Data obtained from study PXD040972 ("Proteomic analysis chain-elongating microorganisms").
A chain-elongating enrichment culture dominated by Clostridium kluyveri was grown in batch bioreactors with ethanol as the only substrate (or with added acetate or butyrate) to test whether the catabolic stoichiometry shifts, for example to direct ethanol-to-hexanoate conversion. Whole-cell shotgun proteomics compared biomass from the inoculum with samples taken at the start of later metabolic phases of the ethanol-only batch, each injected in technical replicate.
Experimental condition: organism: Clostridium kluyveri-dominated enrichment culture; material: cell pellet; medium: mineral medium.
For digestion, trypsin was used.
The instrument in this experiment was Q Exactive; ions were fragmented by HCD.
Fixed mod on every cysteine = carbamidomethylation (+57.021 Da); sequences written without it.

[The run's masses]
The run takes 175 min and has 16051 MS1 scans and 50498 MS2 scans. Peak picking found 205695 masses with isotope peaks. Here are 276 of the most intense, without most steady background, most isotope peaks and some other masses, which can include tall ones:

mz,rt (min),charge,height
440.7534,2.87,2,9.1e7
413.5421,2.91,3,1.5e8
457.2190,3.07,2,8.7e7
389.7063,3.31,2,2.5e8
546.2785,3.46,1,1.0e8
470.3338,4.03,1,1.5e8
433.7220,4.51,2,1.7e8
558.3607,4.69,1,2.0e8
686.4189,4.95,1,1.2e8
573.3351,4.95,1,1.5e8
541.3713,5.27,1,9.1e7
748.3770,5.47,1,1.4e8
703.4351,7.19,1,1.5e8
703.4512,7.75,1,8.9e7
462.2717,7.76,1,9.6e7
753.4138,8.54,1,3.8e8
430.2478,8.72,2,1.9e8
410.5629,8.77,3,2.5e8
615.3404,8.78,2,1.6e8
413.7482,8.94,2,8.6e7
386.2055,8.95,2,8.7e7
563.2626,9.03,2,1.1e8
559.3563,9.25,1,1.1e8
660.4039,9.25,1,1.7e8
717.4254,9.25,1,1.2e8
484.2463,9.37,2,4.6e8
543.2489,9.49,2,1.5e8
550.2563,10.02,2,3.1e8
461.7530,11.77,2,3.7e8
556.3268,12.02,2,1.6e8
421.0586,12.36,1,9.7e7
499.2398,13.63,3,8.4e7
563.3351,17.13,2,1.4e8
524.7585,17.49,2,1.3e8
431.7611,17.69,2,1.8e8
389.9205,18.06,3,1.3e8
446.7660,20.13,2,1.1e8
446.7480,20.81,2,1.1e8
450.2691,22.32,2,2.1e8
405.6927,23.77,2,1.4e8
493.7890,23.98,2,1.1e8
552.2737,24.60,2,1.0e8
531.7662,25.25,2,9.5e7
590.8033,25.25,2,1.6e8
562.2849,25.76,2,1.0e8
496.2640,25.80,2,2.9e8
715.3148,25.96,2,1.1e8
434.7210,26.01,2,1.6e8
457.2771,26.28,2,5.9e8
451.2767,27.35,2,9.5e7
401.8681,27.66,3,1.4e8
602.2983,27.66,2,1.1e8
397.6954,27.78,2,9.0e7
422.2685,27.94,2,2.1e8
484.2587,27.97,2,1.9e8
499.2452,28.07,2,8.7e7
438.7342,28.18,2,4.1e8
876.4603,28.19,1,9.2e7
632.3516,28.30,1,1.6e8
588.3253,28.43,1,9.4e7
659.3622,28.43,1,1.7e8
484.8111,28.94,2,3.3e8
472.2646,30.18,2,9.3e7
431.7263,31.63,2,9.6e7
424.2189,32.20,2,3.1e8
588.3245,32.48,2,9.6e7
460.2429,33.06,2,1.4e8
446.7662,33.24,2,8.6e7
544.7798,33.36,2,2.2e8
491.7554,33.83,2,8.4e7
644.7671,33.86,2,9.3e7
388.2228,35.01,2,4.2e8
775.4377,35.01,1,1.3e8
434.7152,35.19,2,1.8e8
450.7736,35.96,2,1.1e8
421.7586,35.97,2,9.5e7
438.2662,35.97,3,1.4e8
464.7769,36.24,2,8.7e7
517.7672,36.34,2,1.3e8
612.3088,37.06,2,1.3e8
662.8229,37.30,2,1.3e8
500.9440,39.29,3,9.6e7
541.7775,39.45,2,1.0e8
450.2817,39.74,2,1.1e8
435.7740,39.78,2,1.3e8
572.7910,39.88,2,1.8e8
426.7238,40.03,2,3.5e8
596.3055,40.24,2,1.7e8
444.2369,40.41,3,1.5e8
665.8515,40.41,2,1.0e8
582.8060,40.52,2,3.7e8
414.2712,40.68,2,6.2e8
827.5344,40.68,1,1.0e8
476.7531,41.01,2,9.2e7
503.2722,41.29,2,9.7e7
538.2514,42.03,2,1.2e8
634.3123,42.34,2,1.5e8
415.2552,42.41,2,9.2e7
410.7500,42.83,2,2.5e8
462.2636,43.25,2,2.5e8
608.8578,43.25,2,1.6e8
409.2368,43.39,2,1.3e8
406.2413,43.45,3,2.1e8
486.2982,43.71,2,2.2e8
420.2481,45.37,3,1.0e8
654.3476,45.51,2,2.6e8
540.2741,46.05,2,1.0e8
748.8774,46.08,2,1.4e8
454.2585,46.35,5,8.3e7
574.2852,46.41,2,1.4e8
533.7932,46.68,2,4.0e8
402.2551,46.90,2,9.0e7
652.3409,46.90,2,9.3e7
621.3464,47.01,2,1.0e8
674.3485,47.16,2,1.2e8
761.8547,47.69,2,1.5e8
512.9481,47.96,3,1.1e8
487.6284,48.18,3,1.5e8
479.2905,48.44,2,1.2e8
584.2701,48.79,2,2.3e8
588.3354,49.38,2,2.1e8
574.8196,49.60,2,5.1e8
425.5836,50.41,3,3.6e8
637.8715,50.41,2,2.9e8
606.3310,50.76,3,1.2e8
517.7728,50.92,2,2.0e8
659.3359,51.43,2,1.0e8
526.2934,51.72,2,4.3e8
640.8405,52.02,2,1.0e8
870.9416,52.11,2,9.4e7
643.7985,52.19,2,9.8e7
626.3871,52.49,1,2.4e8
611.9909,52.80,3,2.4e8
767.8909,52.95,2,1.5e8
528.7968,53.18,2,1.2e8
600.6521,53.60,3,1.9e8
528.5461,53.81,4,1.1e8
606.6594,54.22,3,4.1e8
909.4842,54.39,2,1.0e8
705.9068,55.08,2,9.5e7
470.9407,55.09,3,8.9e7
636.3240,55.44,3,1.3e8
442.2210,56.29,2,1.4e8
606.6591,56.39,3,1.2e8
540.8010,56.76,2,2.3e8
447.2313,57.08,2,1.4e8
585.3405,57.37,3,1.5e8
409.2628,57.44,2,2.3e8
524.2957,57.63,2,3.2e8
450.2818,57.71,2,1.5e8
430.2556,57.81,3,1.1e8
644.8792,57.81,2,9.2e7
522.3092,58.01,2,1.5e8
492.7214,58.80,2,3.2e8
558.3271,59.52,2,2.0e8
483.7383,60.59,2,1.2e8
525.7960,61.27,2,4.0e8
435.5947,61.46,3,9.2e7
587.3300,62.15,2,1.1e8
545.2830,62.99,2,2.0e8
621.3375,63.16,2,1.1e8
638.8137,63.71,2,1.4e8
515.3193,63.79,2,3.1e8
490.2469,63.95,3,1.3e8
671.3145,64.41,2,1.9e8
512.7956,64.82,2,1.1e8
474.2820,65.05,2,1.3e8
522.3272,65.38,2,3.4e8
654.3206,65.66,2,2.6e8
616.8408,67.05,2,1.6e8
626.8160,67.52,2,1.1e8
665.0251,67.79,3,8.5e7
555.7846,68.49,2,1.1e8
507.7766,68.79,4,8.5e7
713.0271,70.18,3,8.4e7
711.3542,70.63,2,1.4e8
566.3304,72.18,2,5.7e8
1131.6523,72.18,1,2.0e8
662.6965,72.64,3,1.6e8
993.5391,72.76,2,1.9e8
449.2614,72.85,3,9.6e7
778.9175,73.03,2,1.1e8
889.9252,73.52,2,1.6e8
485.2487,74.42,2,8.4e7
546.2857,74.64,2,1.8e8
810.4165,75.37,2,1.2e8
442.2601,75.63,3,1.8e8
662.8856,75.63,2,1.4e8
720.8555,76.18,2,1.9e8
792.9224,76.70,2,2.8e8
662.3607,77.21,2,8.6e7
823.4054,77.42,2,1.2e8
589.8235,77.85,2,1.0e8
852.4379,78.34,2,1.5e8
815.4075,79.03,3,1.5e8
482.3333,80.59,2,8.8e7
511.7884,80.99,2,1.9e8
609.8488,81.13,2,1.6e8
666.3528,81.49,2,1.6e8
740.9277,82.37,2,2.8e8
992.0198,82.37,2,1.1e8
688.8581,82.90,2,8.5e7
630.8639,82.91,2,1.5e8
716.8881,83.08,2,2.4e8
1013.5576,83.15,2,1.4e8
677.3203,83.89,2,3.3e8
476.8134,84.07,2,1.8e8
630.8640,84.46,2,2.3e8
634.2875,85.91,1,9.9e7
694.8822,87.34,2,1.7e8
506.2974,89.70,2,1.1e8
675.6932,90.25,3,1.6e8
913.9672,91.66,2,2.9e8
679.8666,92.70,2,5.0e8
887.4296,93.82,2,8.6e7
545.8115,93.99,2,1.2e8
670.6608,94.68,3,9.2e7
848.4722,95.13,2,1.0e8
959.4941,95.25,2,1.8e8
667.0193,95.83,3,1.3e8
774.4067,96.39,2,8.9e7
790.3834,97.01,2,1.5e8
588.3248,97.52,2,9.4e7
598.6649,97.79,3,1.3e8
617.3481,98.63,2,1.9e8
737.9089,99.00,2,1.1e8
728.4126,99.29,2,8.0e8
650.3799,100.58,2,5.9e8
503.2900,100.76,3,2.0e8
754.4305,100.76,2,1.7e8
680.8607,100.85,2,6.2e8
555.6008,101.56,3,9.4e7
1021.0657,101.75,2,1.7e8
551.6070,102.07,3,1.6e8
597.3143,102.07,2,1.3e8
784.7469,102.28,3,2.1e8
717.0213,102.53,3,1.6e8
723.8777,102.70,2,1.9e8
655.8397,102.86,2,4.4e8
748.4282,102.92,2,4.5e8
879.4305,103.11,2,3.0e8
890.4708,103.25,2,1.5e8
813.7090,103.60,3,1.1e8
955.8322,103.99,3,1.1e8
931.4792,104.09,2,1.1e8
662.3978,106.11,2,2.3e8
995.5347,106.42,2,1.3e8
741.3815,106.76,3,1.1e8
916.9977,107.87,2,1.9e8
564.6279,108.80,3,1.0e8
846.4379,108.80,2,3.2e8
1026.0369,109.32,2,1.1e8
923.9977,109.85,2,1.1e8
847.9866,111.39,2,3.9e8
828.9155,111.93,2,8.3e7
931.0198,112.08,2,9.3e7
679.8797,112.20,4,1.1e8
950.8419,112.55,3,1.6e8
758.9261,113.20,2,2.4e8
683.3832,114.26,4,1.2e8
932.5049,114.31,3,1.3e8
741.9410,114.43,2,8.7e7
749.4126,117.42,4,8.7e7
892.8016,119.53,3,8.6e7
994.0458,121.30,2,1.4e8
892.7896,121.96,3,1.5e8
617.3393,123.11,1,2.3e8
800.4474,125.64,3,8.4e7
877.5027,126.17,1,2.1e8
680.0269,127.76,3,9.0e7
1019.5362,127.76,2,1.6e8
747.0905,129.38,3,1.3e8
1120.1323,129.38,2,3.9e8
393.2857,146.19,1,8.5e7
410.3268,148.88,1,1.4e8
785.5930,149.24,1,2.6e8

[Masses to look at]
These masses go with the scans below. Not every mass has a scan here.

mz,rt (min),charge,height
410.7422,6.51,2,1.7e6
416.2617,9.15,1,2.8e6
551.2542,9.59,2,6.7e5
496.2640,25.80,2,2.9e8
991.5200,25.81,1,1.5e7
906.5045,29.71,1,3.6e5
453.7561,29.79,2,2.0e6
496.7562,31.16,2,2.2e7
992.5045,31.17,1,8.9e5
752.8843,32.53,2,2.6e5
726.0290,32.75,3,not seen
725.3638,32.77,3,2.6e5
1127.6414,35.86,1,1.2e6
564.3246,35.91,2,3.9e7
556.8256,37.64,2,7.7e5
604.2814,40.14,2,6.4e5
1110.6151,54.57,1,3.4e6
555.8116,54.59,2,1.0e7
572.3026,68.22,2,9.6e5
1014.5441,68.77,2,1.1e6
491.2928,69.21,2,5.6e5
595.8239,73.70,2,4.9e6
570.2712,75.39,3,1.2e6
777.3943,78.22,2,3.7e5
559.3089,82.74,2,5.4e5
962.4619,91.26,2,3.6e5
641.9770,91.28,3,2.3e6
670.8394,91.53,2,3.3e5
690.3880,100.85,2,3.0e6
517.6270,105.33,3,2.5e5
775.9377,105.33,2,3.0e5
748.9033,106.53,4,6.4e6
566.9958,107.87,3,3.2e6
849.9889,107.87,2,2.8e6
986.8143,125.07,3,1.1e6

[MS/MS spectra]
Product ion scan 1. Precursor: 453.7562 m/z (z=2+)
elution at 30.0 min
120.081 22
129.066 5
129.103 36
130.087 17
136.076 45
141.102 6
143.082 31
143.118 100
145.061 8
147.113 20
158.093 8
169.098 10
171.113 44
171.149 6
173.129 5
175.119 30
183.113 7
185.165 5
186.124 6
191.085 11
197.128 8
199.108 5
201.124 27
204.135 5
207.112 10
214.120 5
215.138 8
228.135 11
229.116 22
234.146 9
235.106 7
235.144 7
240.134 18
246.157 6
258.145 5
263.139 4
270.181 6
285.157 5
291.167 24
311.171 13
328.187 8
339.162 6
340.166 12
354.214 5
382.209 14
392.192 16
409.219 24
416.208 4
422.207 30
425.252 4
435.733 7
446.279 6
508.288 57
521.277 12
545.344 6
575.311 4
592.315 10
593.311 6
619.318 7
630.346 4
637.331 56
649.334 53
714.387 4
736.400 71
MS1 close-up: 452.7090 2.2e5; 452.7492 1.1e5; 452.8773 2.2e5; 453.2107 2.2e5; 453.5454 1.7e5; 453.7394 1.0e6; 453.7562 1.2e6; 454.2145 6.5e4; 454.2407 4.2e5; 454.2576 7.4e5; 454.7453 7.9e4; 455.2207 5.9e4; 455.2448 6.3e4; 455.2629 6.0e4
Interpretation: AVVEVYAR
Chance of being right: 0.95
Peak assignments:
m/z 175.12: y(1) +R
m/z 246.16: y(2) +A
m/z 409.22: y(3) +Y
m/z 508.29: y(4) +V
m/z 637.33: y(5) +E
m/z 736.40: y(6) +V
m/z 171.11: b(2) +AV
m/z 270.18: b(3) +V
m/z 158.09: y(1)-NH3
m/z 392.19: y(3)-NH3
m/z 619.32: y(5)-H2O
m/z 714.39: b(7)-H2O
m/z 143.12: a(2)
m/z 207.11: int YA-CO
m/z 235.11: int YA
m/z 235.14: int VY-CO
m/z 263.14: int VY
m/z 328.19: int VVE
m/z 136.08: imm. Y

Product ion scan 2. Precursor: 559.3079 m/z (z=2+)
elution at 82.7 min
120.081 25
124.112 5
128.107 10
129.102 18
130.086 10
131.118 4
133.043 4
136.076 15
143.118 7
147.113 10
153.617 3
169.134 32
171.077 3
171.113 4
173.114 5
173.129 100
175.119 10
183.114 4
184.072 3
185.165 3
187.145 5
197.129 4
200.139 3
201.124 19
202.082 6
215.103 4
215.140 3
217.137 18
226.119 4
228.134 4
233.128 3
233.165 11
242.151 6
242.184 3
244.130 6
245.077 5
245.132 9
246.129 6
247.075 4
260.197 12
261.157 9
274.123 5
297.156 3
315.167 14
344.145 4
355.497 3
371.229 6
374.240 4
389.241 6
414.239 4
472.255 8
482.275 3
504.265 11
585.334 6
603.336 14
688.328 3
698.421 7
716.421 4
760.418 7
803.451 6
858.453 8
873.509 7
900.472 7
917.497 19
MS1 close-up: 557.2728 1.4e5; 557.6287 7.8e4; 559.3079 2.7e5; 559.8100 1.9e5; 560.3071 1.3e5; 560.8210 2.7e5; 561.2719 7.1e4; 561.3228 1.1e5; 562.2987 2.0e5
Interpretation: SINSLVDELK
Chance of being right: 0.99
Peak assignments:
m/z 147.11: y(1) +K
m/z 260.20: y(2) +L
m/z 389.24: y(3) +E
m/z 504.27: y(4) +D
m/z 603.34: y(5) +V
m/z 716.42: y(6) +L
m/z 803.45: y(7) +S
m/z 917.50: y(8) +N
m/z 201.12: b(2) +SI
m/z 315.17: b(3) +N
m/z 129.10: y(1)-H2O
m/z 130.09: y(1)-NH3
m/z 371.23: y(3)-H2O
m/z 900.47: y(8)-NH3
m/z 183.11: b(2)-H2O
m/z 297.16: b(3)-H2O
m/z 173.13: a(2)
m/z 184.07: int NS-H2O
m/z 200.14: int IN-CO
m/z 202.08: int NS
m/z 215.10: int VD
m/z 228.13: int IN
m/z 245.08: int DE
m/z 344.15: int VDE
m/z 414.24: int NSLV

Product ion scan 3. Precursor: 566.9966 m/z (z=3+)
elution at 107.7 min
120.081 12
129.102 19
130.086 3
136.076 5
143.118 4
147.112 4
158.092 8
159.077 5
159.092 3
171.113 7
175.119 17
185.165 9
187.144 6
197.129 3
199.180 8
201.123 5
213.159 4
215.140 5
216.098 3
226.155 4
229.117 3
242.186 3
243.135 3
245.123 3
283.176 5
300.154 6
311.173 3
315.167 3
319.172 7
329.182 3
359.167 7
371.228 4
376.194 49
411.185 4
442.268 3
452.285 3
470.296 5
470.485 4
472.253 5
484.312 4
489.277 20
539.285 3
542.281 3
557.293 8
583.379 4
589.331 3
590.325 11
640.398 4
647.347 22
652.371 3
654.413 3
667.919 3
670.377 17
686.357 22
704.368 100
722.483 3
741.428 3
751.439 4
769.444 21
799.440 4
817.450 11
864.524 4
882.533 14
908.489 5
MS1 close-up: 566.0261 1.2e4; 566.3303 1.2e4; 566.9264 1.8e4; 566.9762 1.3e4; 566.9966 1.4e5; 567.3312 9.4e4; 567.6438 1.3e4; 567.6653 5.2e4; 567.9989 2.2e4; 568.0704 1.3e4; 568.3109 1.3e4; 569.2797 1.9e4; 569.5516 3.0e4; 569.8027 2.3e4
Interpretation: VLKELADLLGGTIGGSR
Chance of being right: 0.99
Peak assignments:
m/z 175.12: y(1) +R
m/z 319.17: y(3) +GS
m/z 376.19: y(4) +G
m/z 489.28: y(5) +I
m/z 590.33: y(6) +T
m/z 647.35: y(7) +G
m/z 704.37: y(8) +G
m/z 817.45: y(9) +L
m/z 213.16: b(2) +VL
m/z 470.30: b(4) +KE
m/z 583.38: b(5) +L
m/z 654.41: b(6) +A
m/z 769.44: b(7) +D
m/z 882.53: b(8) +L
m/z 158.09: y(1)-NH3
m/z 245.12: y(2)-NH3
m/z 359.17: y(4)-NH3
m/z 472.25: y(5)-NH3
m/z 686.36: y(8)-H2O
m/z 799.44: y(9)-H2O
m/z 452.29: b(4)-H2O
m/z 751.44: b(7)-H2O
m/z 864.52: b(8)-H2O
m/z 185.17: a(2)
m/z 143.12: int LG-CO
m/z 159.08: int GT
m/z 171.11: int LG
m/z 187.14: int TI-CO
m/z 197.13: int TI-H2O
m/z 201.12: int DL-CO
m/z 215.14: int TI
m/z 216.10: int GGT
m/z 229.12: int DL
m/z 242.19: int LK
m/z 243.14: int EL
m/z 300.15: int LAD
m/z 315.17: int IGGS
m/z 329.18: int LGGT
m/z 371.23: int LKE
m/z 442.27: int KELA
m/z 484.31: int LKEL

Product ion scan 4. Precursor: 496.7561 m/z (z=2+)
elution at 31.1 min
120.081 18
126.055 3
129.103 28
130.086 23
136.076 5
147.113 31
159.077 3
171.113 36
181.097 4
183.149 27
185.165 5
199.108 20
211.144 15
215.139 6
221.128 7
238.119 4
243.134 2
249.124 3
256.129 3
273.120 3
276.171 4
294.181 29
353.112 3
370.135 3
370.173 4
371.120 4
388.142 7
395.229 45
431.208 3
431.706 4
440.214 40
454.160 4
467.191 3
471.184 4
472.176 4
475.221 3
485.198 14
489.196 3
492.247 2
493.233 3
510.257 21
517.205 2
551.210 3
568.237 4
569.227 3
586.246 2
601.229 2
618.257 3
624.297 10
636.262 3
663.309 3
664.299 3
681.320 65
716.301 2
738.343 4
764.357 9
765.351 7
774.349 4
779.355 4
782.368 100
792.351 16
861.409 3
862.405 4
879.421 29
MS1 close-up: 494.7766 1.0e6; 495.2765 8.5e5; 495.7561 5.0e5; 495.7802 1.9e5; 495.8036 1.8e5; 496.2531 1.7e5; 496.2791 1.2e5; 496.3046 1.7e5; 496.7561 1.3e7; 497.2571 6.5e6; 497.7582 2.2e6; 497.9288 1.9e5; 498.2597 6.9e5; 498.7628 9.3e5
Interpretation: IPTGNN[+0.9840]TFK
Chance of being right: 0.98
Peak assignments:
m/z 147.11: y(1) +K
m/z 294.18: y(2) +F
m/z 395.23: y(3) +T
m/z 510.26: y(4) +N[+0.9840]
m/z 624.30: y(5) +N
m/z 681.32: y(6) +G
m/z 782.37: y(7) +T
m/z 879.42: y(8) +P
m/z 440.21: y(8)++
m/z 211.14: b(2) +IP
m/z 129.10: y(1)-H2O
m/z 130.09: y(1)-NH3
m/z 276.17: y(2)-H2O
m/z 492.25: y(4)-H2O
m/z 493.23: y(4)-NH3
m/z 663.31: y(6)-H2O
m/z 664.30: y(6)-NH3
m/z 764.36: y(7)-H2O
m/z 861.41: y(8)-H2O
m/z 431.21: y(8)-H2O++
m/z 183.15: a(2)
m/z 159.08: int TG
m/z 171.11: int PT-CO
m/z 181.10: int PT-H2O
m/z 199.11: int PT
m/z 221.13: int TF-CO
m/z 238.12: int PTG-H2O
m/z 249.12: int TF
m/z 256.13: int PTG
m/z 273.12: int TGN
m/z 370.17: int PTGN
m/z 485.20: int PTGNN[+0.9840]
m/z 586.25: int PTGNN[+0.9840]T
m/z 120.08: imm. F
m/z 862.41: y(8)-H2O M+1

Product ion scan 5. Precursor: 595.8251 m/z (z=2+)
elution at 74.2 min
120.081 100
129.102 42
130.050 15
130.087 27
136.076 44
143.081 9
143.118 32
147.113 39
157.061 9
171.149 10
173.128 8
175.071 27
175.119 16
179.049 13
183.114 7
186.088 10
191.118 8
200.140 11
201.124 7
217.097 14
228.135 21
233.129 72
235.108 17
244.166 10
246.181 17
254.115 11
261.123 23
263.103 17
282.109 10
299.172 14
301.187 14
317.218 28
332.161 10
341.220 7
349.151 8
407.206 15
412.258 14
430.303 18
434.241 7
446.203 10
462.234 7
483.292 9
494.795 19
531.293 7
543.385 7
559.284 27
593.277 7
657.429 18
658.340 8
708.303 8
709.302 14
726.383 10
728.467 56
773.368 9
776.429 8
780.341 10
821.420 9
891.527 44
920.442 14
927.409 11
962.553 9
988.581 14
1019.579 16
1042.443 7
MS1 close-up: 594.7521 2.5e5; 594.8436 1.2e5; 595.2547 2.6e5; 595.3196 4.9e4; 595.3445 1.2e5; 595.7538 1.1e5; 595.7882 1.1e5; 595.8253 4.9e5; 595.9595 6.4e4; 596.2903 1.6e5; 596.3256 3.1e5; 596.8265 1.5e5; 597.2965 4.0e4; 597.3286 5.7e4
Interpretation: DSPYANIIAVK
Chance of being right: 0.99
Peak assignments:
m/z 147.11: y(1) +K
m/z 246.18: y(2) +V
m/z 317.22: y(3) +A
m/z 430.30: y(4) +I
m/z 543.39: y(5) +I
m/z 657.43: y(6) +N
m/z 728.47: y(7) +A
m/z 891.53: y(8) +Y
m/z 988.58: y(9) +P
m/z 494.80: y(9)++
m/z 129.10: y(1)-H2O
m/z 130.09: y(1)-NH3
m/z 282.11: b(3)-H2O
m/z 175.07: a(2)
m/z 299.17: int ANI
m/z 332.16: int PYA
m/z 341.22: int NII
m/z 349.15: int YAN
m/z 412.26: int ANII
m/z 446.20: int PYAN
m/z 462.23: int YANI
m/z 559.28: int PYANI
m/z 136.08: imm. Y

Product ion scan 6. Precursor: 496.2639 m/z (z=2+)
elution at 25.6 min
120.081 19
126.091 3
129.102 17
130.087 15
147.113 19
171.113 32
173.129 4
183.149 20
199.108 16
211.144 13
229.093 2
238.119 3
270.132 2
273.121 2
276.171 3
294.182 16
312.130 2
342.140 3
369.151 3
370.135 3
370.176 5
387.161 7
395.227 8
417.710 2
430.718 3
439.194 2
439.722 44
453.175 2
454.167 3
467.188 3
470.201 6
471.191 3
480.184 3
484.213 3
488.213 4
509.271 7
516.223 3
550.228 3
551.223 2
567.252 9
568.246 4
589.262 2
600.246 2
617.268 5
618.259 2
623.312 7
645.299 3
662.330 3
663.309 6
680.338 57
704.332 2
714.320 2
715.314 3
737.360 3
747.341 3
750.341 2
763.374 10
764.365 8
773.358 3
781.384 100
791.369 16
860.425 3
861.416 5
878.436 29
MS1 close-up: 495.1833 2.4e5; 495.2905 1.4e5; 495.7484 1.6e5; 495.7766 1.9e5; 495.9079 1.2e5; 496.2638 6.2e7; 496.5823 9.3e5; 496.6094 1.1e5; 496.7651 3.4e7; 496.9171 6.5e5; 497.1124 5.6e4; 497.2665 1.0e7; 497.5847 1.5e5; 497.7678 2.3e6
Compared with scan 4, the neutral mass is about 0.98 Da lighter. Shared peaks include that scan's b(2), y(1), y(2) and y(3). Shifted by that mass: scan 4's y(4) to 509.27, y(5) to 623.31, y(6) to 680.34, y(7) to 781.38, y(8) to 878.44.
Interpretation: IPTGNNTFK
Chance of being right: 0.99
Peak assignments:
m/z 147.11: y(1) +K
m/z 294.18: y(2) +F
m/z 395.23: y(3) +T
m/z 509.27: y(4) +N
m/z 623.31: y(5) +N
m/z 680.34: y(6) +G
m/z 781.38: y(7) +T
m/z 878.44: y(8) +P
m/z 439.72: y(8)++
m/z 211.14: b(2) +IP
m/z 129.10: y(1)-H2O
m/z 130.09: y(1)-NH3
m/z 276.17: y(2)-H2O
m/z 662.33: y(6)-H2O
m/z 663.31: y(6)-NH3
m/z 763.37: y(7)-H2O
m/z 764.37: y(7)-NH3
m/z 860.43: y(8)-H2O
m/z 861.42: y(8)-NH3
m/z 430.72: y(8)-H2O++
m/z 183.15: a(2)
m/z 171.11: int PT-CO
m/z 199.11: int PT
m/z 229.09: int NN
m/z 273.12: int TGN
m/z 387.16: int TGNN
m/z 484.21: int PTGNN
m/z 120.08: imm. F

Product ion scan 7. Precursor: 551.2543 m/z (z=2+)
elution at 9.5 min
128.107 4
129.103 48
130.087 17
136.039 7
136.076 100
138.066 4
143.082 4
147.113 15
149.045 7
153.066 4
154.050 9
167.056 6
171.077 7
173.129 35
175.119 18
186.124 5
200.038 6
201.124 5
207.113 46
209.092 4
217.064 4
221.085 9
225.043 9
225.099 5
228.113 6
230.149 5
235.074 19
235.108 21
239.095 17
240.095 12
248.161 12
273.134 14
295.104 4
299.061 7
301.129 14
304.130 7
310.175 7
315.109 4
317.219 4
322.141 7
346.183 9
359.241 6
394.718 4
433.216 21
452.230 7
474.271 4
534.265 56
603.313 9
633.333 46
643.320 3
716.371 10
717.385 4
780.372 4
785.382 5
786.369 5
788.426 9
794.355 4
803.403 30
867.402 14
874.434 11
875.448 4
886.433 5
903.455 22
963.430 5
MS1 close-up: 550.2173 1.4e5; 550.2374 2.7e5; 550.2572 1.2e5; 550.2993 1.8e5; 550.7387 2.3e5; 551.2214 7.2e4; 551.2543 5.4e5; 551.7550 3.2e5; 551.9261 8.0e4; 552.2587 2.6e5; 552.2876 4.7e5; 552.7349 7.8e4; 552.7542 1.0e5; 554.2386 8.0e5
Interpretation: YASM[+15.9949]VTSGNR
Chance of being right: 0.99
Peak assignments:
m/z 175.12: y(1) +R
m/z 346.18: y(3) +GN
m/z 433.22: y(4) +S
m/z 534.27: y(5) +T
m/z 633.33: y(6) +V
m/z 780.37: y(7) +M[+15.9949]
m/z 867.40: y(8) +S
m/z 235.11: b(2) +YA
m/z 322.14: b(3) +S
m/z 716.37: y(7)-CH4SO
m/z 803.40: y(8)-CH4SO
m/z 874.43: y(9)-CH4SO
m/z 304.13: b(3)-H2O
m/z 207.11: a(2)
m/z 173.13: int VT-CO
m/z 201.12: int VT
m/z 217.06: int SM[+15.9949]-H2O
m/z 235.07: int SM[+15.9949]
m/z 136.08: imm. Y

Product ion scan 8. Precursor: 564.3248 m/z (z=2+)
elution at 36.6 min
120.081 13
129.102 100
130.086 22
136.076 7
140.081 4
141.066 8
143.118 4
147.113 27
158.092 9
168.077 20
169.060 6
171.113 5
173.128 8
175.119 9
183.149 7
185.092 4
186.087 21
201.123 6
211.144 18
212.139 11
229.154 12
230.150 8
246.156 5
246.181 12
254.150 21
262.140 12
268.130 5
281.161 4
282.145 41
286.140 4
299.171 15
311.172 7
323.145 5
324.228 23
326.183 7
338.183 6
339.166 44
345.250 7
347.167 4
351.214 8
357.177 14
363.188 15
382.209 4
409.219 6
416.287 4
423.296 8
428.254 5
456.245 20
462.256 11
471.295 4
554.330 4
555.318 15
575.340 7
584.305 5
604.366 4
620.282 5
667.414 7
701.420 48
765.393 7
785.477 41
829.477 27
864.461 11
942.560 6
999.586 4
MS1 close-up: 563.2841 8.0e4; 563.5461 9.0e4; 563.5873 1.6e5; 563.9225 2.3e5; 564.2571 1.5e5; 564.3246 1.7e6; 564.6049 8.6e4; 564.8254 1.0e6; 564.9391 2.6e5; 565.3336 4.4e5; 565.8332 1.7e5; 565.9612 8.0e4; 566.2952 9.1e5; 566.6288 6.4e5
Interpretation: QGIGAPSTAVVK
Chance of being right: 0.99
Peak assignments:
m/z 147.11: y(1) +K
m/z 246.18: y(2) +V
m/z 345.25: y(3) +V
m/z 416.29: y(4) +A
m/z 604.37: y(6) +ST
m/z 701.42: y(7) +P
m/z 351.21: y(7)++
m/z 829.48: y(9) +GA
m/z 942.56: y(10) +I
m/z 999.59: y(11) +G
m/z 186.09: b(2) +QG
m/z 299.17: b(3) +I
m/z 129.10: y(1)-H2O
m/z 130.09: y(1)-NH3
m/z 229.15: y(2)-NH3
m/z 168.08: b(2)-H2O
m/z 169.06: b(2)-NH3
m/z 281.16: b(3)-H2O
m/z 282.15: b(3)-NH3
m/z 338.18: b(4)-H2O
m/z 339.17: b(4)-NH3
m/z 409.22: b(5)-H2O
m/z 765.39: b(9)-H2O
m/z 864.46: b(10)-H2O
m/z 158.09: a(2)
m/z 555.32: precursor-H2O++
m/z 143.12: int GI-CO
m/z 171.11: int GI
m/z 185.09: int PS
m/z 268.13: int PST-H2O
m/z 286.14: int PST
m/z 357.18: int APST
m/z 456.25: int PSTAV

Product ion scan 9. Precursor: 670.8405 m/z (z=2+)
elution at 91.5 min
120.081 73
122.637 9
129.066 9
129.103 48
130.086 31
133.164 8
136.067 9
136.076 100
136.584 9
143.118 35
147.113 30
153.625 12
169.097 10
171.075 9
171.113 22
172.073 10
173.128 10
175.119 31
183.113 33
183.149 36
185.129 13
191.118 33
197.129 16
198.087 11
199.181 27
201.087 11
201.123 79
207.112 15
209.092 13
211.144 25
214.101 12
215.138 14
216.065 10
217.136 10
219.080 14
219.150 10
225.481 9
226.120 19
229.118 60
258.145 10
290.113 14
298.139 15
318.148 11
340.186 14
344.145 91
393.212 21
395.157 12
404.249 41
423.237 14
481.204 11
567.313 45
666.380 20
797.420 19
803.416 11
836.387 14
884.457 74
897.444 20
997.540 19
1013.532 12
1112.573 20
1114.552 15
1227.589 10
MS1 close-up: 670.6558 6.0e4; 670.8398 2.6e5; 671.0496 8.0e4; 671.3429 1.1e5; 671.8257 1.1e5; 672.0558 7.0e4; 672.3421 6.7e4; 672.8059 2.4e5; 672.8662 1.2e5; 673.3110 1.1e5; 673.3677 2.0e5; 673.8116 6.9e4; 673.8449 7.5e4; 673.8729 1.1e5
Interpretation: LDDLSMVYSGIK
Chance of being right: 0.99
Peak assignments:
m/z 147.11: y(1) +K
m/z 404.25: y(4) +SGI
m/z 567.31: y(5) +Y
m/z 666.38: y(6) +V
m/z 797.42: y(7) +M
m/z 884.46: y(8) +S
m/z 997.54: y(9) +L
m/z 1112.57: y(10) +D
m/z 1227.59: y(11) +D
m/z 229.12: b(2) +LD
m/z 344.15: b(3) +D
m/z 129.10: y(1)-H2O
m/z 130.09: y(1)-NH3
m/z 201.12: a(2)
m/z 143.12: int GI-CO
m/z 171.11: int GI
m/z 219.08: int SM
m/z 258.15: int SGI
m/z 318.15: int SMV
m/z 136.08: imm. Y

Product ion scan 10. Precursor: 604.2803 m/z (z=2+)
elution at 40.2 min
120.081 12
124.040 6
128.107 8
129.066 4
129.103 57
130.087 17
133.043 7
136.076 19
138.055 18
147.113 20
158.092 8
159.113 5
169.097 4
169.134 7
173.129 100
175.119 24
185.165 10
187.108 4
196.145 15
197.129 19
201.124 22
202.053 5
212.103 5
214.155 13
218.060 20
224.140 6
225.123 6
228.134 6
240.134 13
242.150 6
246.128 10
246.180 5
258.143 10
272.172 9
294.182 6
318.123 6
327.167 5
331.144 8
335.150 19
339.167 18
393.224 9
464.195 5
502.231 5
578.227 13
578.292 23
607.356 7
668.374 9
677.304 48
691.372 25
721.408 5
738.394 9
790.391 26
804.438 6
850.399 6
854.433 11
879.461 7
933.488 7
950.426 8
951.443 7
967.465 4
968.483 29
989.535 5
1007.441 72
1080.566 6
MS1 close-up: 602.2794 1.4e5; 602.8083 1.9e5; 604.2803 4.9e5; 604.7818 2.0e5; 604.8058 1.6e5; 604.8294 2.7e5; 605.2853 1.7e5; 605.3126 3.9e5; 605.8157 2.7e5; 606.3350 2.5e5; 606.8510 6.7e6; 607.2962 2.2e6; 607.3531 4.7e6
Interpretation: SIGCIVNECR
Chance of being right: 0.99
Peak assignments:
m/z 175.12: y(1) +R
m/z 335.15: y(2) +C
m/z 464.20: y(3) +E
m/z 677.30: y(5) +VN
m/z 790.39: y(6) +I
m/z 950.43: y(7) +C
m/z 1007.44: y(8) +G
m/z 201.12: b(2) +SI
m/z 258.14: b(3) +G
m/z 158.09: y(1)-NH3
m/z 318.12: y(2)-NH3
m/z 240.13: b(3)-H2O
m/z 173.13: a(2)
m/z 218.06: int GC
m/z 331.14: int IGC
m/z 133.04: imm. C(cam)

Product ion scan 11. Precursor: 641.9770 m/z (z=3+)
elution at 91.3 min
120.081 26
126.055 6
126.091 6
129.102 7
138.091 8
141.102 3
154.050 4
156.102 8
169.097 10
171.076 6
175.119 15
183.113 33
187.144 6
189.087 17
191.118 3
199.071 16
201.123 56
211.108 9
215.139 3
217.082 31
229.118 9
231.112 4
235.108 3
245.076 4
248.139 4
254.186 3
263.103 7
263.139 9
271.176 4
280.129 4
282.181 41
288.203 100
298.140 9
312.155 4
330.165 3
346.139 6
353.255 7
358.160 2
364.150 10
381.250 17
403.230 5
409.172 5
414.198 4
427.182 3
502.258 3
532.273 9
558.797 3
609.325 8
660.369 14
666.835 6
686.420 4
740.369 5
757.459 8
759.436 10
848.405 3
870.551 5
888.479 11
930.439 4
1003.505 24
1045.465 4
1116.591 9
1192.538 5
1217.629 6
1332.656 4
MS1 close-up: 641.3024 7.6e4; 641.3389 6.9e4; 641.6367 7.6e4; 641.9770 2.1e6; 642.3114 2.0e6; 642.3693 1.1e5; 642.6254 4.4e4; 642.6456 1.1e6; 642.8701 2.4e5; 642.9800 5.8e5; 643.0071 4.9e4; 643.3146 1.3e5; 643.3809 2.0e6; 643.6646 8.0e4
Interpretation: EVSEFDTLDEVKEDIR
Chance of being right: 0.99
Peak assignments:
m/z 175.12: y(1) +R
m/z 288.20: y(2) +I
m/z 403.23: y(3) +D
m/z 532.27: y(4) +E
m/z 660.37: y(5) +K
m/z 759.44: y(6) +V
m/z 888.48: y(7) +E
m/z 1003.51: y(8) +D
m/z 502.26: y(8)++
m/z 1116.59: y(9) +L
m/z 558.80: y(9)++
m/z 1217.63: y(10) +T
m/z 609.33: y(10)++
m/z 1332.66: y(11) +D
m/z 666.84: y(11)++
m/z 740.37: y(12)++ +F
m/z 848.41: y(14)++ +SE
m/z 229.12: b(2) +EV
m/z 271.18: y(2)-NH3
m/z 211.11: b(2)-H2O
m/z 298.14: b(3)-H2O
m/z 427.18: b(4)-H2O
m/z 201.12: a(2)
m/z 187.14: int TL-CO
m/z 189.09: int SE-CO
m/z 199.07: int SE-H2O
m/z 215.14: int TL
m/z 217.08: int SE
m/z 235.11: int FD-CO
m/z 245.08: int DE
m/z 263.10: int FD
m/z 312.16: int DTL-H2O
m/z 330.17: int DTL
m/z 346.14: int SEF-H2O
m/z 358.16: int LDE
m/z 364.15: int SEF
m/z 120.08: imm. F

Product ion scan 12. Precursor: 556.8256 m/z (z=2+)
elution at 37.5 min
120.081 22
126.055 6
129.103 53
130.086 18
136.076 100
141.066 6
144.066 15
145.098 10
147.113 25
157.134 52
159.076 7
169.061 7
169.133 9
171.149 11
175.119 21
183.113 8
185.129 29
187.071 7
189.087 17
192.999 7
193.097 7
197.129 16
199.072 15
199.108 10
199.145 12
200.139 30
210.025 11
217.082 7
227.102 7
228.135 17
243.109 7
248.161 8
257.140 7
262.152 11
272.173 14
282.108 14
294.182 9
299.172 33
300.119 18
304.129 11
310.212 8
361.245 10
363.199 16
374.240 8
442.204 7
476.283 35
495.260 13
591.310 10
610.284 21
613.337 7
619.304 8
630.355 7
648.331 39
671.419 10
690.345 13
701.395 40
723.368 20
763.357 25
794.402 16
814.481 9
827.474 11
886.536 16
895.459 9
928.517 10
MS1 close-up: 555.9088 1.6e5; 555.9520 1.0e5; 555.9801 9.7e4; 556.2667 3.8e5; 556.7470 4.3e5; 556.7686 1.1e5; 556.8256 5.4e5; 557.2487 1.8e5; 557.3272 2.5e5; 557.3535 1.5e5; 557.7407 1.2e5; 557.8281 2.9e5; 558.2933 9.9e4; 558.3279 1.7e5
Interpretation: ALNIAQQNIK
Chance of being right: 0.95
Peak assignments:
m/z 147.11: y(1) +K
m/z 374.24: y(3) +NI
m/z 630.36: y(5) +QQ
m/z 701.40: y(6) +A
m/z 814.48: y(7) +I
m/z 928.52: y(8) +N
m/z 185.13: b(2) +AL
m/z 299.17: b(3) +N
m/z 129.10: y(1)-H2O
m/z 130.09: y(1)-NH3
m/z 613.34: y(5)-NH3
m/z 157.13: a(2)
m/z 442.20: int AQQN

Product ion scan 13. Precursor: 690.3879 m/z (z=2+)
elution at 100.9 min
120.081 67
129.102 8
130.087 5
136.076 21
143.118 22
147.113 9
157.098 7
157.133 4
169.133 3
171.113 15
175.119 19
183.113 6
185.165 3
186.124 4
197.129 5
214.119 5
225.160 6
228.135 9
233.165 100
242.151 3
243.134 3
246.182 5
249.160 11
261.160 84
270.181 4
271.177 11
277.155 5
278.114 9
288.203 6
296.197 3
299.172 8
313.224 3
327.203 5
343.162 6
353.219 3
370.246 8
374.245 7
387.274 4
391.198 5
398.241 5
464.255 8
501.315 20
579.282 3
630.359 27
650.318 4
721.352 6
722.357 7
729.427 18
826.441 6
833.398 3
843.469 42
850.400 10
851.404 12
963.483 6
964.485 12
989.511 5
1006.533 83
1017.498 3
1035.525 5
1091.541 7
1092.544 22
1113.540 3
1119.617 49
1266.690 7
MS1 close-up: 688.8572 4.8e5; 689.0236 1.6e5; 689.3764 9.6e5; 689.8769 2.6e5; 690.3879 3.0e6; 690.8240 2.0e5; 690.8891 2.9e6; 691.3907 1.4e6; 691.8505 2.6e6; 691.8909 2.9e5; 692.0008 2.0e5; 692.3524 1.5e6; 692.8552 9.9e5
Interpretation: IFIYNVENVIR
Chance of being right: 0.99
Peak assignments:
m/z 175.12: y(1) +R
m/z 288.20: y(2) +I
m/z 387.27: y(3) +V
m/z 501.32: y(4) +N
m/z 630.36: y(5) +E
m/z 729.43: y(6) +V
m/z 843.47: y(7) +N
m/z 1006.53: y(8) +Y
m/z 1119.62: y(9) +I
m/z 1266.69: y(10) +F
m/z 261.16: b(2) +IF
m/z 374.25: b(3) +I
m/z 271.18: y(2)-NH3
m/z 370.25: y(3)-NH3
m/z 826.44: y(7)-NH3
m/z 989.51: y(8)-NH3
m/z 233.17: a(2)
m/z 186.12: int NV-CO
m/z 214.12: int NV
m/z 249.16: int IY-CO
m/z 277.16: int IY
m/z 278.11: int YN
m/z 327.20: int NVI
m/z 343.16: int NVE
m/z 391.20: int IYN
m/z 120.08: imm. F
m/z 136.08: imm. Y

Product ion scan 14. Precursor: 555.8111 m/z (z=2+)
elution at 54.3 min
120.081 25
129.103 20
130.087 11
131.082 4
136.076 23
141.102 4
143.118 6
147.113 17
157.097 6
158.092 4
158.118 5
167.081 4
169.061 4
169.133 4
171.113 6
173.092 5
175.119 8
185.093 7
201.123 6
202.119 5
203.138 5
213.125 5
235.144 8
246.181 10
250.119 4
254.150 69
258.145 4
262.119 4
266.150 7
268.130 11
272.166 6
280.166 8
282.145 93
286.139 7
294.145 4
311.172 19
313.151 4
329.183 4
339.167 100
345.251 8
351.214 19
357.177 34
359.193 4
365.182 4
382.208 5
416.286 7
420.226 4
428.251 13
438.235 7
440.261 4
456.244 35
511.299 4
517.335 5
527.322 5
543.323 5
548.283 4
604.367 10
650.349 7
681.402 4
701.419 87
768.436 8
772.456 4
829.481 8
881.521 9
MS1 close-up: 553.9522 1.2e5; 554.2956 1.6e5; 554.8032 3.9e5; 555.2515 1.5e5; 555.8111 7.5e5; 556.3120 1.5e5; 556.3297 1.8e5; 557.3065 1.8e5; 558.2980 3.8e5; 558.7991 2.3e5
Compared with scan 8, this peptide measures about 17.03 Da lighter. The peaks in common include that scan's y(1), y(2), y(3), y(4), y(6), y(7), y(7)++ and y(9). Shifted by that mass: that scan's b(2) to 169.06, b(3) to 282.15.
Interpretation: [-17.0265]-QGIGAPSTAVVK
Chance of being right: 0.99
Peak assignments:
m/z 147.11: y(1) +K
m/z 246.18: y(2) +V
m/z 345.25: y(3) +V
m/z 416.29: y(4) +A
m/z 517.34: y(5) +T
m/z 604.37: y(6) +S
m/z 701.42: y(7) +P
m/z 351.21: y(7)++
m/z 772.46: y(8) +A
m/z 829.48: y(9) +G
m/z 169.06: b(2) +[-17.0265]-QG
m/z 282.15: b(3) +I
m/z 339.17: b(4) +G
m/z 129.10: y(1)-H2O
m/z 130.09: y(1)-NH3
m/z 254.15: a(3)
m/z 311.17: a(4)
m/z 143.12: int GI-CO
m/z 157.10: int PS-CO
m/z 167.08: int PS-H2O
m/z 171.11: int GI
m/z 173.09: int TA
m/z 185.09: int PS
m/z 268.13: int PST-H2O
m/z 286.14: int PST
m/z 313.15: int GAPS
m/z 357.18: int APST
m/z 359.19: int STAV
m/z 456.24: int PSTAV

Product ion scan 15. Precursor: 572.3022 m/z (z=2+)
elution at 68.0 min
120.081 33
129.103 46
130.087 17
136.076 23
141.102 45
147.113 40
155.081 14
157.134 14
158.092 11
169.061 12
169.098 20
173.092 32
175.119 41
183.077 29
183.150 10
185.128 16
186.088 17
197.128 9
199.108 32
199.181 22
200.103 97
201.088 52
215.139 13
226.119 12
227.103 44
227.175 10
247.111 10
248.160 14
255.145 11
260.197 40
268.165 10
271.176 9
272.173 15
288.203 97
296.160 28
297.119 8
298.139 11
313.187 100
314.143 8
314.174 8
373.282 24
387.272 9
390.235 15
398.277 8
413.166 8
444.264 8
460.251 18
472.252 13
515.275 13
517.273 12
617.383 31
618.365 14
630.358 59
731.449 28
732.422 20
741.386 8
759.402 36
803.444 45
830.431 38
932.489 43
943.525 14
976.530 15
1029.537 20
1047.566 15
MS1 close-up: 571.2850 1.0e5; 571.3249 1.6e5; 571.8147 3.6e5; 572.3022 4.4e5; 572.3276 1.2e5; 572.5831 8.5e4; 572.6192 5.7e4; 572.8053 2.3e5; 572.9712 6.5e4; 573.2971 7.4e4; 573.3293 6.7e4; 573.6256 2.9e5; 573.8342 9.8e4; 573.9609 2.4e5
Interpretation: EALAEGLGDLR
Chance of being right: 0.99
Peak assignments:
m/z 175.12: y(1) +R
m/z 288.20: y(2) +L
m/z 460.25: y(4) +GD
m/z 630.36: y(6) +GL
m/z 759.40: y(7) +E
m/z 830.43: y(8) +A
m/z 943.53: y(9) +L
m/z 201.09: b(2) +EA
m/z 314.17: b(3) +L
m/z 741.39: b(8)
m/z 158.09: y(1)-NH3
m/z 271.18: y(2)-NH3
m/z 183.08: b(2)-H2O
m/z 296.16: b(3)-H2O
m/z 173.09: a(2)

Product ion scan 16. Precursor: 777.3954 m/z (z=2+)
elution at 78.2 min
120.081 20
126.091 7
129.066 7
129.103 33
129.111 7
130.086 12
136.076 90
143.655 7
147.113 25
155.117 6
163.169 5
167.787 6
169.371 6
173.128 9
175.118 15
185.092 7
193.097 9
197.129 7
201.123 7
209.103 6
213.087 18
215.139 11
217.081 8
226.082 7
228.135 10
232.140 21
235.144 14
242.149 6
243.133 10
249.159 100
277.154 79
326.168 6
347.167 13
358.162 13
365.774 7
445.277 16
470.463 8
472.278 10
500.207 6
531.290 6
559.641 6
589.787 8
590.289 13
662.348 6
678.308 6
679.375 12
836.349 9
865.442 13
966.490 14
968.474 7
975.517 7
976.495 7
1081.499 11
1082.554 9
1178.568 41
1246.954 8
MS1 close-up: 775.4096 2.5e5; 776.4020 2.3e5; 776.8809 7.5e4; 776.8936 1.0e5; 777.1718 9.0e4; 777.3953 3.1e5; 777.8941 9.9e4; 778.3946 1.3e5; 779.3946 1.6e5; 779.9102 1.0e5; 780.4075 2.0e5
Interpretation: IYVPDTGESFAQVK
Chance of being right: 0.99
Peak assignments:
m/z 147.11: y(1) +K
m/z 445.28: y(4) +AQV
m/z 679.38: y(6) +SF
m/z 865.44: y(8) +GE
m/z 966.49: y(9) +T
m/z 1178.57: y(11) +PD
m/z 589.79: y(11)++
m/z 277.15: b(2) +IY
m/z 129.10: y(1)-H2O
m/z 130.09: y(1)-NH3
m/z 662.35: y(6)-NH3
m/z 249.16: a(2)
m/z 185.09: int PD-CO
m/z 197.13: int VP
m/z 213.09: int PD
m/z 217.08: int DT
m/z 228.14: int QV
m/z 120.08: imm. F
m/z 136.08: imm. Y

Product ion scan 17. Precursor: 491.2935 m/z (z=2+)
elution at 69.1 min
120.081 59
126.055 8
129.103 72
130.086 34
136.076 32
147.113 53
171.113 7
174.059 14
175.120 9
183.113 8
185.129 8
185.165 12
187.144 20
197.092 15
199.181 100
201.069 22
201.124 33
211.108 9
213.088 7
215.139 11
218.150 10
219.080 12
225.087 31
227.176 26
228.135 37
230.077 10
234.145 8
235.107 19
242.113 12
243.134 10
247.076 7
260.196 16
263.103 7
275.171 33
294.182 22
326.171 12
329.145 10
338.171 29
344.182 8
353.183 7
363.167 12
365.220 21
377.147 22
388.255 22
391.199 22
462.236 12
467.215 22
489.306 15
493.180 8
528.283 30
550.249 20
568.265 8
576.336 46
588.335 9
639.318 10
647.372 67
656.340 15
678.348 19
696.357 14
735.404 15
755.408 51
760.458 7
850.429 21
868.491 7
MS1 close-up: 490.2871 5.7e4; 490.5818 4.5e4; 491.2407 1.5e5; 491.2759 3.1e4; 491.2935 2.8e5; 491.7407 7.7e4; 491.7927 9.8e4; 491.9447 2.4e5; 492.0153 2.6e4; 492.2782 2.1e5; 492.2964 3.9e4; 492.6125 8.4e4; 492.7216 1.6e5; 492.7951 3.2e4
Interpretation: LIVQYAFK
Chance of being right: 0.99
Peak assignments:
m/z 147.11: y(1) +K
m/z 294.18: y(2) +F
m/z 365.22: y(3) +A
m/z 528.28: y(4) +Y
m/z 656.34: y(5) +Q
m/z 755.41: y(6) +V
m/z 868.49: y(7) +I
m/z 227.18: b(2) +LI
m/z 129.10: y(1)-H2O
m/z 130.09: y(1)-NH3
m/z 639.32: y(5)-NH3
m/z 199.18: a(2)
m/z 363.17: int QYA
m/z 391.20: int VQY
m/z 462.24: int VQYA
m/z 120.08: imm. F
m/z 136.08: imm. Y

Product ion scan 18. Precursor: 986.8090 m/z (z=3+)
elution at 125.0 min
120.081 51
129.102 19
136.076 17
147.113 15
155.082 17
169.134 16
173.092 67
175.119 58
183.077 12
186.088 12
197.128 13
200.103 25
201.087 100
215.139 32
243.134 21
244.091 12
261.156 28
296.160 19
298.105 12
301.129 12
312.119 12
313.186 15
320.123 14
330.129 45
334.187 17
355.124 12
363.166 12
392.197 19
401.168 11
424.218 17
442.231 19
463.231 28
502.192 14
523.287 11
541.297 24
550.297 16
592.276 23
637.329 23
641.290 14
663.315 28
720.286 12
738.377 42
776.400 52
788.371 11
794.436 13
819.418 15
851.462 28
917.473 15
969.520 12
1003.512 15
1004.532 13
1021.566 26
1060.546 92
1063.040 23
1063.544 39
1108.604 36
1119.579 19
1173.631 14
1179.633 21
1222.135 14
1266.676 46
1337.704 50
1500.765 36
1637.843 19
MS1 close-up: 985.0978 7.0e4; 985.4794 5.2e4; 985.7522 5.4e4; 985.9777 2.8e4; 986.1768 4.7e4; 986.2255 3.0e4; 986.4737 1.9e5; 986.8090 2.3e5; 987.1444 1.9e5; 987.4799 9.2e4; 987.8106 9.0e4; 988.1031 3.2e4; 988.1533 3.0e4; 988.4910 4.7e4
Interpretation: AEEADGFIFGSPVHYASASGLITSFLDR at M+1
Chance of being right: 0.90
Peak assignments:
m/z 175.12: y(1) +R
m/z 550.30: y(4) +FLD
m/z 637.33: y(5) +S
m/z 738.38: y(6) +T
m/z 851.46: y(7) +I
m/z 1021.57: y(9) +GL
m/z 1108.60: y(10) +S
m/z 1179.63: y(11) +A
m/z 1266.68: y(12) +S
m/z 1337.70: y(13) +A
m/z 1500.77: y(14) +Y
m/z 1637.84: y(15) +H
m/z 819.42: y(15)++
m/z 917.47: y(17)++ +PV
m/z 1063.04: y(20)++ +FGS
m/z 1119.58: y(21)++ +I
m/z 201.09: b(2) +AE
m/z 330.13: b(3) +E
m/z 401.17: b(4) +A
m/z 720.29: b(7) +DGF
m/z 1004.53: y(9)-NH3
m/z 183.08: b(2)-H2O
m/z 312.12: b(3)-H2O
m/z 173.09: a(2)
m/z 169.13: int PV-CO
m/z 197.13: int PV
m/z 215.14: int IT
m/z 244.09: int ADG
m/z 301.13: int HY
m/z 320.12: int DGF
m/z 334.19: int PVH
m/z 120.08: imm. F
m/z 136.08: imm. Y
m/z 1063.54: y(20)++ M+1

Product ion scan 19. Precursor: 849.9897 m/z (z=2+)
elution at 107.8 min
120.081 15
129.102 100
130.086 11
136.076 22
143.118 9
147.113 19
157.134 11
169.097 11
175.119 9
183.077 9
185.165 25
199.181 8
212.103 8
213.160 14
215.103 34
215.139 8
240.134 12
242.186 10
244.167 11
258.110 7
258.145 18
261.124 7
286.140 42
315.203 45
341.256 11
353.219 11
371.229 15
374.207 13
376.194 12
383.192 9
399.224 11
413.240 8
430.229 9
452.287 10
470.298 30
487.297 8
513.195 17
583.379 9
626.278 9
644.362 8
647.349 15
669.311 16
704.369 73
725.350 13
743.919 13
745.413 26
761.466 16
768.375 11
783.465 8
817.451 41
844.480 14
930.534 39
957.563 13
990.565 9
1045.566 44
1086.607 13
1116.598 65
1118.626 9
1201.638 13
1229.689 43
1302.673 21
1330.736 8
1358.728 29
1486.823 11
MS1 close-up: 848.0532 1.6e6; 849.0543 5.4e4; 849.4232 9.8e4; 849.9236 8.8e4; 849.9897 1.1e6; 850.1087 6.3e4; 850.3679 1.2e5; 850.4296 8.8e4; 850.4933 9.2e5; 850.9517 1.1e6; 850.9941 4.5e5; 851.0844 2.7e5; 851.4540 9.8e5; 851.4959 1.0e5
The same neutral mass as scan 3, at another charge and at about the same time. Recurring here: that scan's b(2), b(4), b(5), y(1), y(4), y(7), y(8) and y(9).
Interpretation: VLKELADLLGGTIGGSR
Chance of being right: 0.99
Peak assignments:
m/z 175.12: y(1) +R
m/z 376.19: y(4) +GGS
m/z 647.35: y(7) +GTI
m/z 704.37: y(8) +G
m/z 817.45: y(9) +L
m/z 930.53: y(10) +L
m/z 1045.57: y(11) +D
m/z 1116.60: y(12) +A
m/z 1229.69: y(13) +L
m/z 1358.73: y(14) +E
m/z 1486.82: y(15) +K
m/z 743.92: y(15)++
m/z 213.16: b(2) +VL
m/z 341.26: b(3) +K
m/z 470.30: b(4) +E
m/z 583.38: b(5) +L
m/z 452.29: b(4)-H2O
m/z 185.17: a(2)
m/z 215.14: int TI
m/z 240.13: int KE-H2O
m/z 242.19: int LK
m/z 258.15: int KE
m/z 353.22: int LKE-H2O
m/z 371.23: int LKE
m/z 399.22: int DLLG
m/z 413.24: int LADL

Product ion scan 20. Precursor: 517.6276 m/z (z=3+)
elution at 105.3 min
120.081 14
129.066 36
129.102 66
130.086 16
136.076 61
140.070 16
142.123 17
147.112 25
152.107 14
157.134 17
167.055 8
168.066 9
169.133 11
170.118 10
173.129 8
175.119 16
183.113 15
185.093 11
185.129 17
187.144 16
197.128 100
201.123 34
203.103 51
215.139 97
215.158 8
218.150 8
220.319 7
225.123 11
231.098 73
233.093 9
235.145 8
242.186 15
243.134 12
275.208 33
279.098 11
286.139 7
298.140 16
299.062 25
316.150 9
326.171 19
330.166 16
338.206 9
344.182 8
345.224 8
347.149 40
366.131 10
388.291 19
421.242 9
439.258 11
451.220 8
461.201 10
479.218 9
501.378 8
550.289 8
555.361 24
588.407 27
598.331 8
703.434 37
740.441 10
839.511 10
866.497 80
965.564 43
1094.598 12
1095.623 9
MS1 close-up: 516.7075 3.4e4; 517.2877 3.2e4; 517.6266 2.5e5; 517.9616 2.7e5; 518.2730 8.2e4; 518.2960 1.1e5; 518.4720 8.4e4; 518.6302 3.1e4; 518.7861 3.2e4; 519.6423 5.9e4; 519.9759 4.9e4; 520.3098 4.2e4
Interpretation: EILTEVYDSLIKK
Chance of being right: 0.99
Peak assignments:
m/z 147.11: y(1) +K
m/z 275.21: y(2) +K
m/z 388.29: y(3) +I
m/z 501.38: y(4) +L
m/z 588.41: y(5) +S
m/z 703.43: y(6) +D
m/z 866.50: y(7) +Y
m/z 965.56: y(8) +V
m/z 1094.60: y(9) +E
m/z 598.33: y(10)++ +T
m/z 243.13: b(2) +EI
m/z 129.10: y(1)-H2O
m/z 130.09: y(1)-NH3
m/z 225.12: b(2)-H2O
m/z 338.21: b(3)-H2O
m/z 439.26: b(4)-H2O
m/z 215.14: a(2)
m/z 298.14: int DSL-H2O
m/z 316.15: int DSL
m/z 326.17: int LTE-H2O
m/z 330.17: int TEV
m/z 344.18: int LTE
m/z 366.13: int YDS
m/z 136.08: imm. Y

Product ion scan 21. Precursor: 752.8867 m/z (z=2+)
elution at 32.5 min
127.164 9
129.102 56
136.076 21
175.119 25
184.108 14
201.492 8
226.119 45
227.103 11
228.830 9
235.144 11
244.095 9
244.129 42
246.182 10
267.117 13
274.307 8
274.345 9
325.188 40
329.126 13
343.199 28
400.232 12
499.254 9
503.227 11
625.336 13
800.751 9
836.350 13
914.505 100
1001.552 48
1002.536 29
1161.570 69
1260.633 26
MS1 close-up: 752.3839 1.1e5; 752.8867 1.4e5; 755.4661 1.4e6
Interpretation: DKVCSPGGSTIAGVR at M+1
Chance of being right: 0.90
Peak assignments:
m/z 175.12: y(1) +R
m/z 914.51: y(10)
m/z 1001.55: y(11) +S
m/z 1161.57: y(12) +C
m/z 1260.63: y(13) +V
m/z 244.13: b(2) +DK
m/z 343.20: b(3) +V
m/z 503.23: b(4) +C
m/z 226.12: b(2)-H2O
m/z 227.10: b(2)-NH3
m/z 325.19: b(3)-H2O

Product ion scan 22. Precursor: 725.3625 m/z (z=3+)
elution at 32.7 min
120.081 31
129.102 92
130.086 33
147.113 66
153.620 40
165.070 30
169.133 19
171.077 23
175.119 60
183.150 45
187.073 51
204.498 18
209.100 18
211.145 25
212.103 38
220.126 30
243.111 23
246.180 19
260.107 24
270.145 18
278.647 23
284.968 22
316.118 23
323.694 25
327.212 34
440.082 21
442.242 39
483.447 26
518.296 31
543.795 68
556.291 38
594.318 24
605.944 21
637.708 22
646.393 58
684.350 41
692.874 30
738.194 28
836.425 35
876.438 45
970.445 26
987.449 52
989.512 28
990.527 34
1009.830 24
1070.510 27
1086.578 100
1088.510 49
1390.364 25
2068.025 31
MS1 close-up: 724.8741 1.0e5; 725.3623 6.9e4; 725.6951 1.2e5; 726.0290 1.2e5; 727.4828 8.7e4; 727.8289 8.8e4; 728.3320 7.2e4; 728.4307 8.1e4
Interpretation: RAVDNQTSDTPIDDKETIR
Chance of being right: 0.99
Peak assignments:
m/z 175.12: y(1) +R
m/z 518.30: y(4) +ETI
m/z 646.39: y(5) +K
m/z 323.69: y(5)++
m/z 876.44: y(7) +DD
m/z 989.51: y(8) +I
m/z 1086.58: y(9) +P
m/z 543.80: y(9)++
m/z 594.32: y(10)++ +T
m/z 327.21: b(3) +RAV
m/z 442.24: b(4) +D
m/z 556.29: b(5) +N
m/z 278.65: b(5)++
m/z 684.35: b(6) +Q
m/z 987.45: b(9) +TSD
m/z 1088.51: b(10) +T
m/z 183.15: int PI-CO
m/z 211.15: int PI
m/z 243.11: int NQ

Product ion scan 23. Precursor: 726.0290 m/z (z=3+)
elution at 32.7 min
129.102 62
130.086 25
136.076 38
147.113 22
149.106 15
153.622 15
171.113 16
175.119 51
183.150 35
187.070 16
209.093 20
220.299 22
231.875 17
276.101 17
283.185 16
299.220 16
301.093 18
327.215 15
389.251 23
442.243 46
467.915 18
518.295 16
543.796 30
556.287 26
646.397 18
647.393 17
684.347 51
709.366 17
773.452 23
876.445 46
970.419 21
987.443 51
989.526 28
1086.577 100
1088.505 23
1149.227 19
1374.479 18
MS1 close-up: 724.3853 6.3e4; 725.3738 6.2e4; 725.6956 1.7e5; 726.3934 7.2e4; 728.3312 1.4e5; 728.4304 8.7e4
Interpretation: RAVDNQTSDTPIDDKETIR at M+2
Chance of being right: 0.99
Peak assignments:
m/z 175.12: y(1) +R
m/z 389.25: y(3) +TI
m/z 518.30: y(4) +E
m/z 646.40: y(5) +K
m/z 876.45: y(7) +DD
m/z 989.53: y(8) +I
m/z 1086.58: y(9) +P
m/z 543.80: y(9)++
m/z 327.22: b(3) +RAV
m/z 442.24: b(4) +D
m/z 556.29: b(5) +N
m/z 684.35: b(6) +Q
m/z 987.44: b(9) +TSD
m/z 1088.51: b(10) +T
m/z 970.42: b(9)-NH3
m/z 299.22: a(3)
m/z 171.11: int AV

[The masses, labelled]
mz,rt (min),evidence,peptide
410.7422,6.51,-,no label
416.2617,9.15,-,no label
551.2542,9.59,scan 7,YASM[+15.9949]VTSGNR
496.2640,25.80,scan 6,IPTGNNTFK
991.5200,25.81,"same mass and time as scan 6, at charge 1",IPTGNNTFK
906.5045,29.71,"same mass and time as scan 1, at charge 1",AVVEVYAR
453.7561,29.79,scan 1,AVVEVYAR
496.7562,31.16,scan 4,IPTGNN[+0.9840]TFK
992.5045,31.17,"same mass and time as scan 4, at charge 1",IPTGNN[+0.9840]TFK
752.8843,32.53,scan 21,DKVCSPGGSTIAGVR at M+1
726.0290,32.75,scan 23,RAVDNQTSDTPIDDKETIR at M+2
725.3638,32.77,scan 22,RAVDNQTSDTPIDDKETIR
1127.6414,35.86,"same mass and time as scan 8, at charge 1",QGIGAPSTAVVK
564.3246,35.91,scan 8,QGIGAPSTAVVK
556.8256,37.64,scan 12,ALNIAQQNIK
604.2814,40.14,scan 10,SIGCIVNECR
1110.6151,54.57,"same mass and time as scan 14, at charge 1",[-17.0265]-QGIGAPSTAVVK
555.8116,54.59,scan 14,[-17.0265]-QGIGAPSTAVVK
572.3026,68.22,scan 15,EALAEGLGDLR
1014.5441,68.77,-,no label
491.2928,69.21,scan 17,LIVQYAFK
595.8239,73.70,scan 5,DSPYANIIAVK
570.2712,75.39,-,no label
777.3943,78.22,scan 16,IYVPDTGESFAQVK
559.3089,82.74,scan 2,SINSLVDELK
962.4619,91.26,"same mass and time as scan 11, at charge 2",EVSEFDTLDEVKEDIR
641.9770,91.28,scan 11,EVSEFDTLDEVKEDIR
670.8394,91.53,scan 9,LDDLSMVYSGIK
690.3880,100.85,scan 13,IFIYNVENVIR
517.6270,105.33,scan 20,EILTEVYDSLIKK
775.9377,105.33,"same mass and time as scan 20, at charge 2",EILTEVYDSLIKK
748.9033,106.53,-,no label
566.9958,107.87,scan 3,VLKELADLLGGTIGGSR
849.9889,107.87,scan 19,VLKELADLLGGTIGGSR
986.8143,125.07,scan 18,AEEADGFIFGSPVHYASASGLITSFLDR at M+1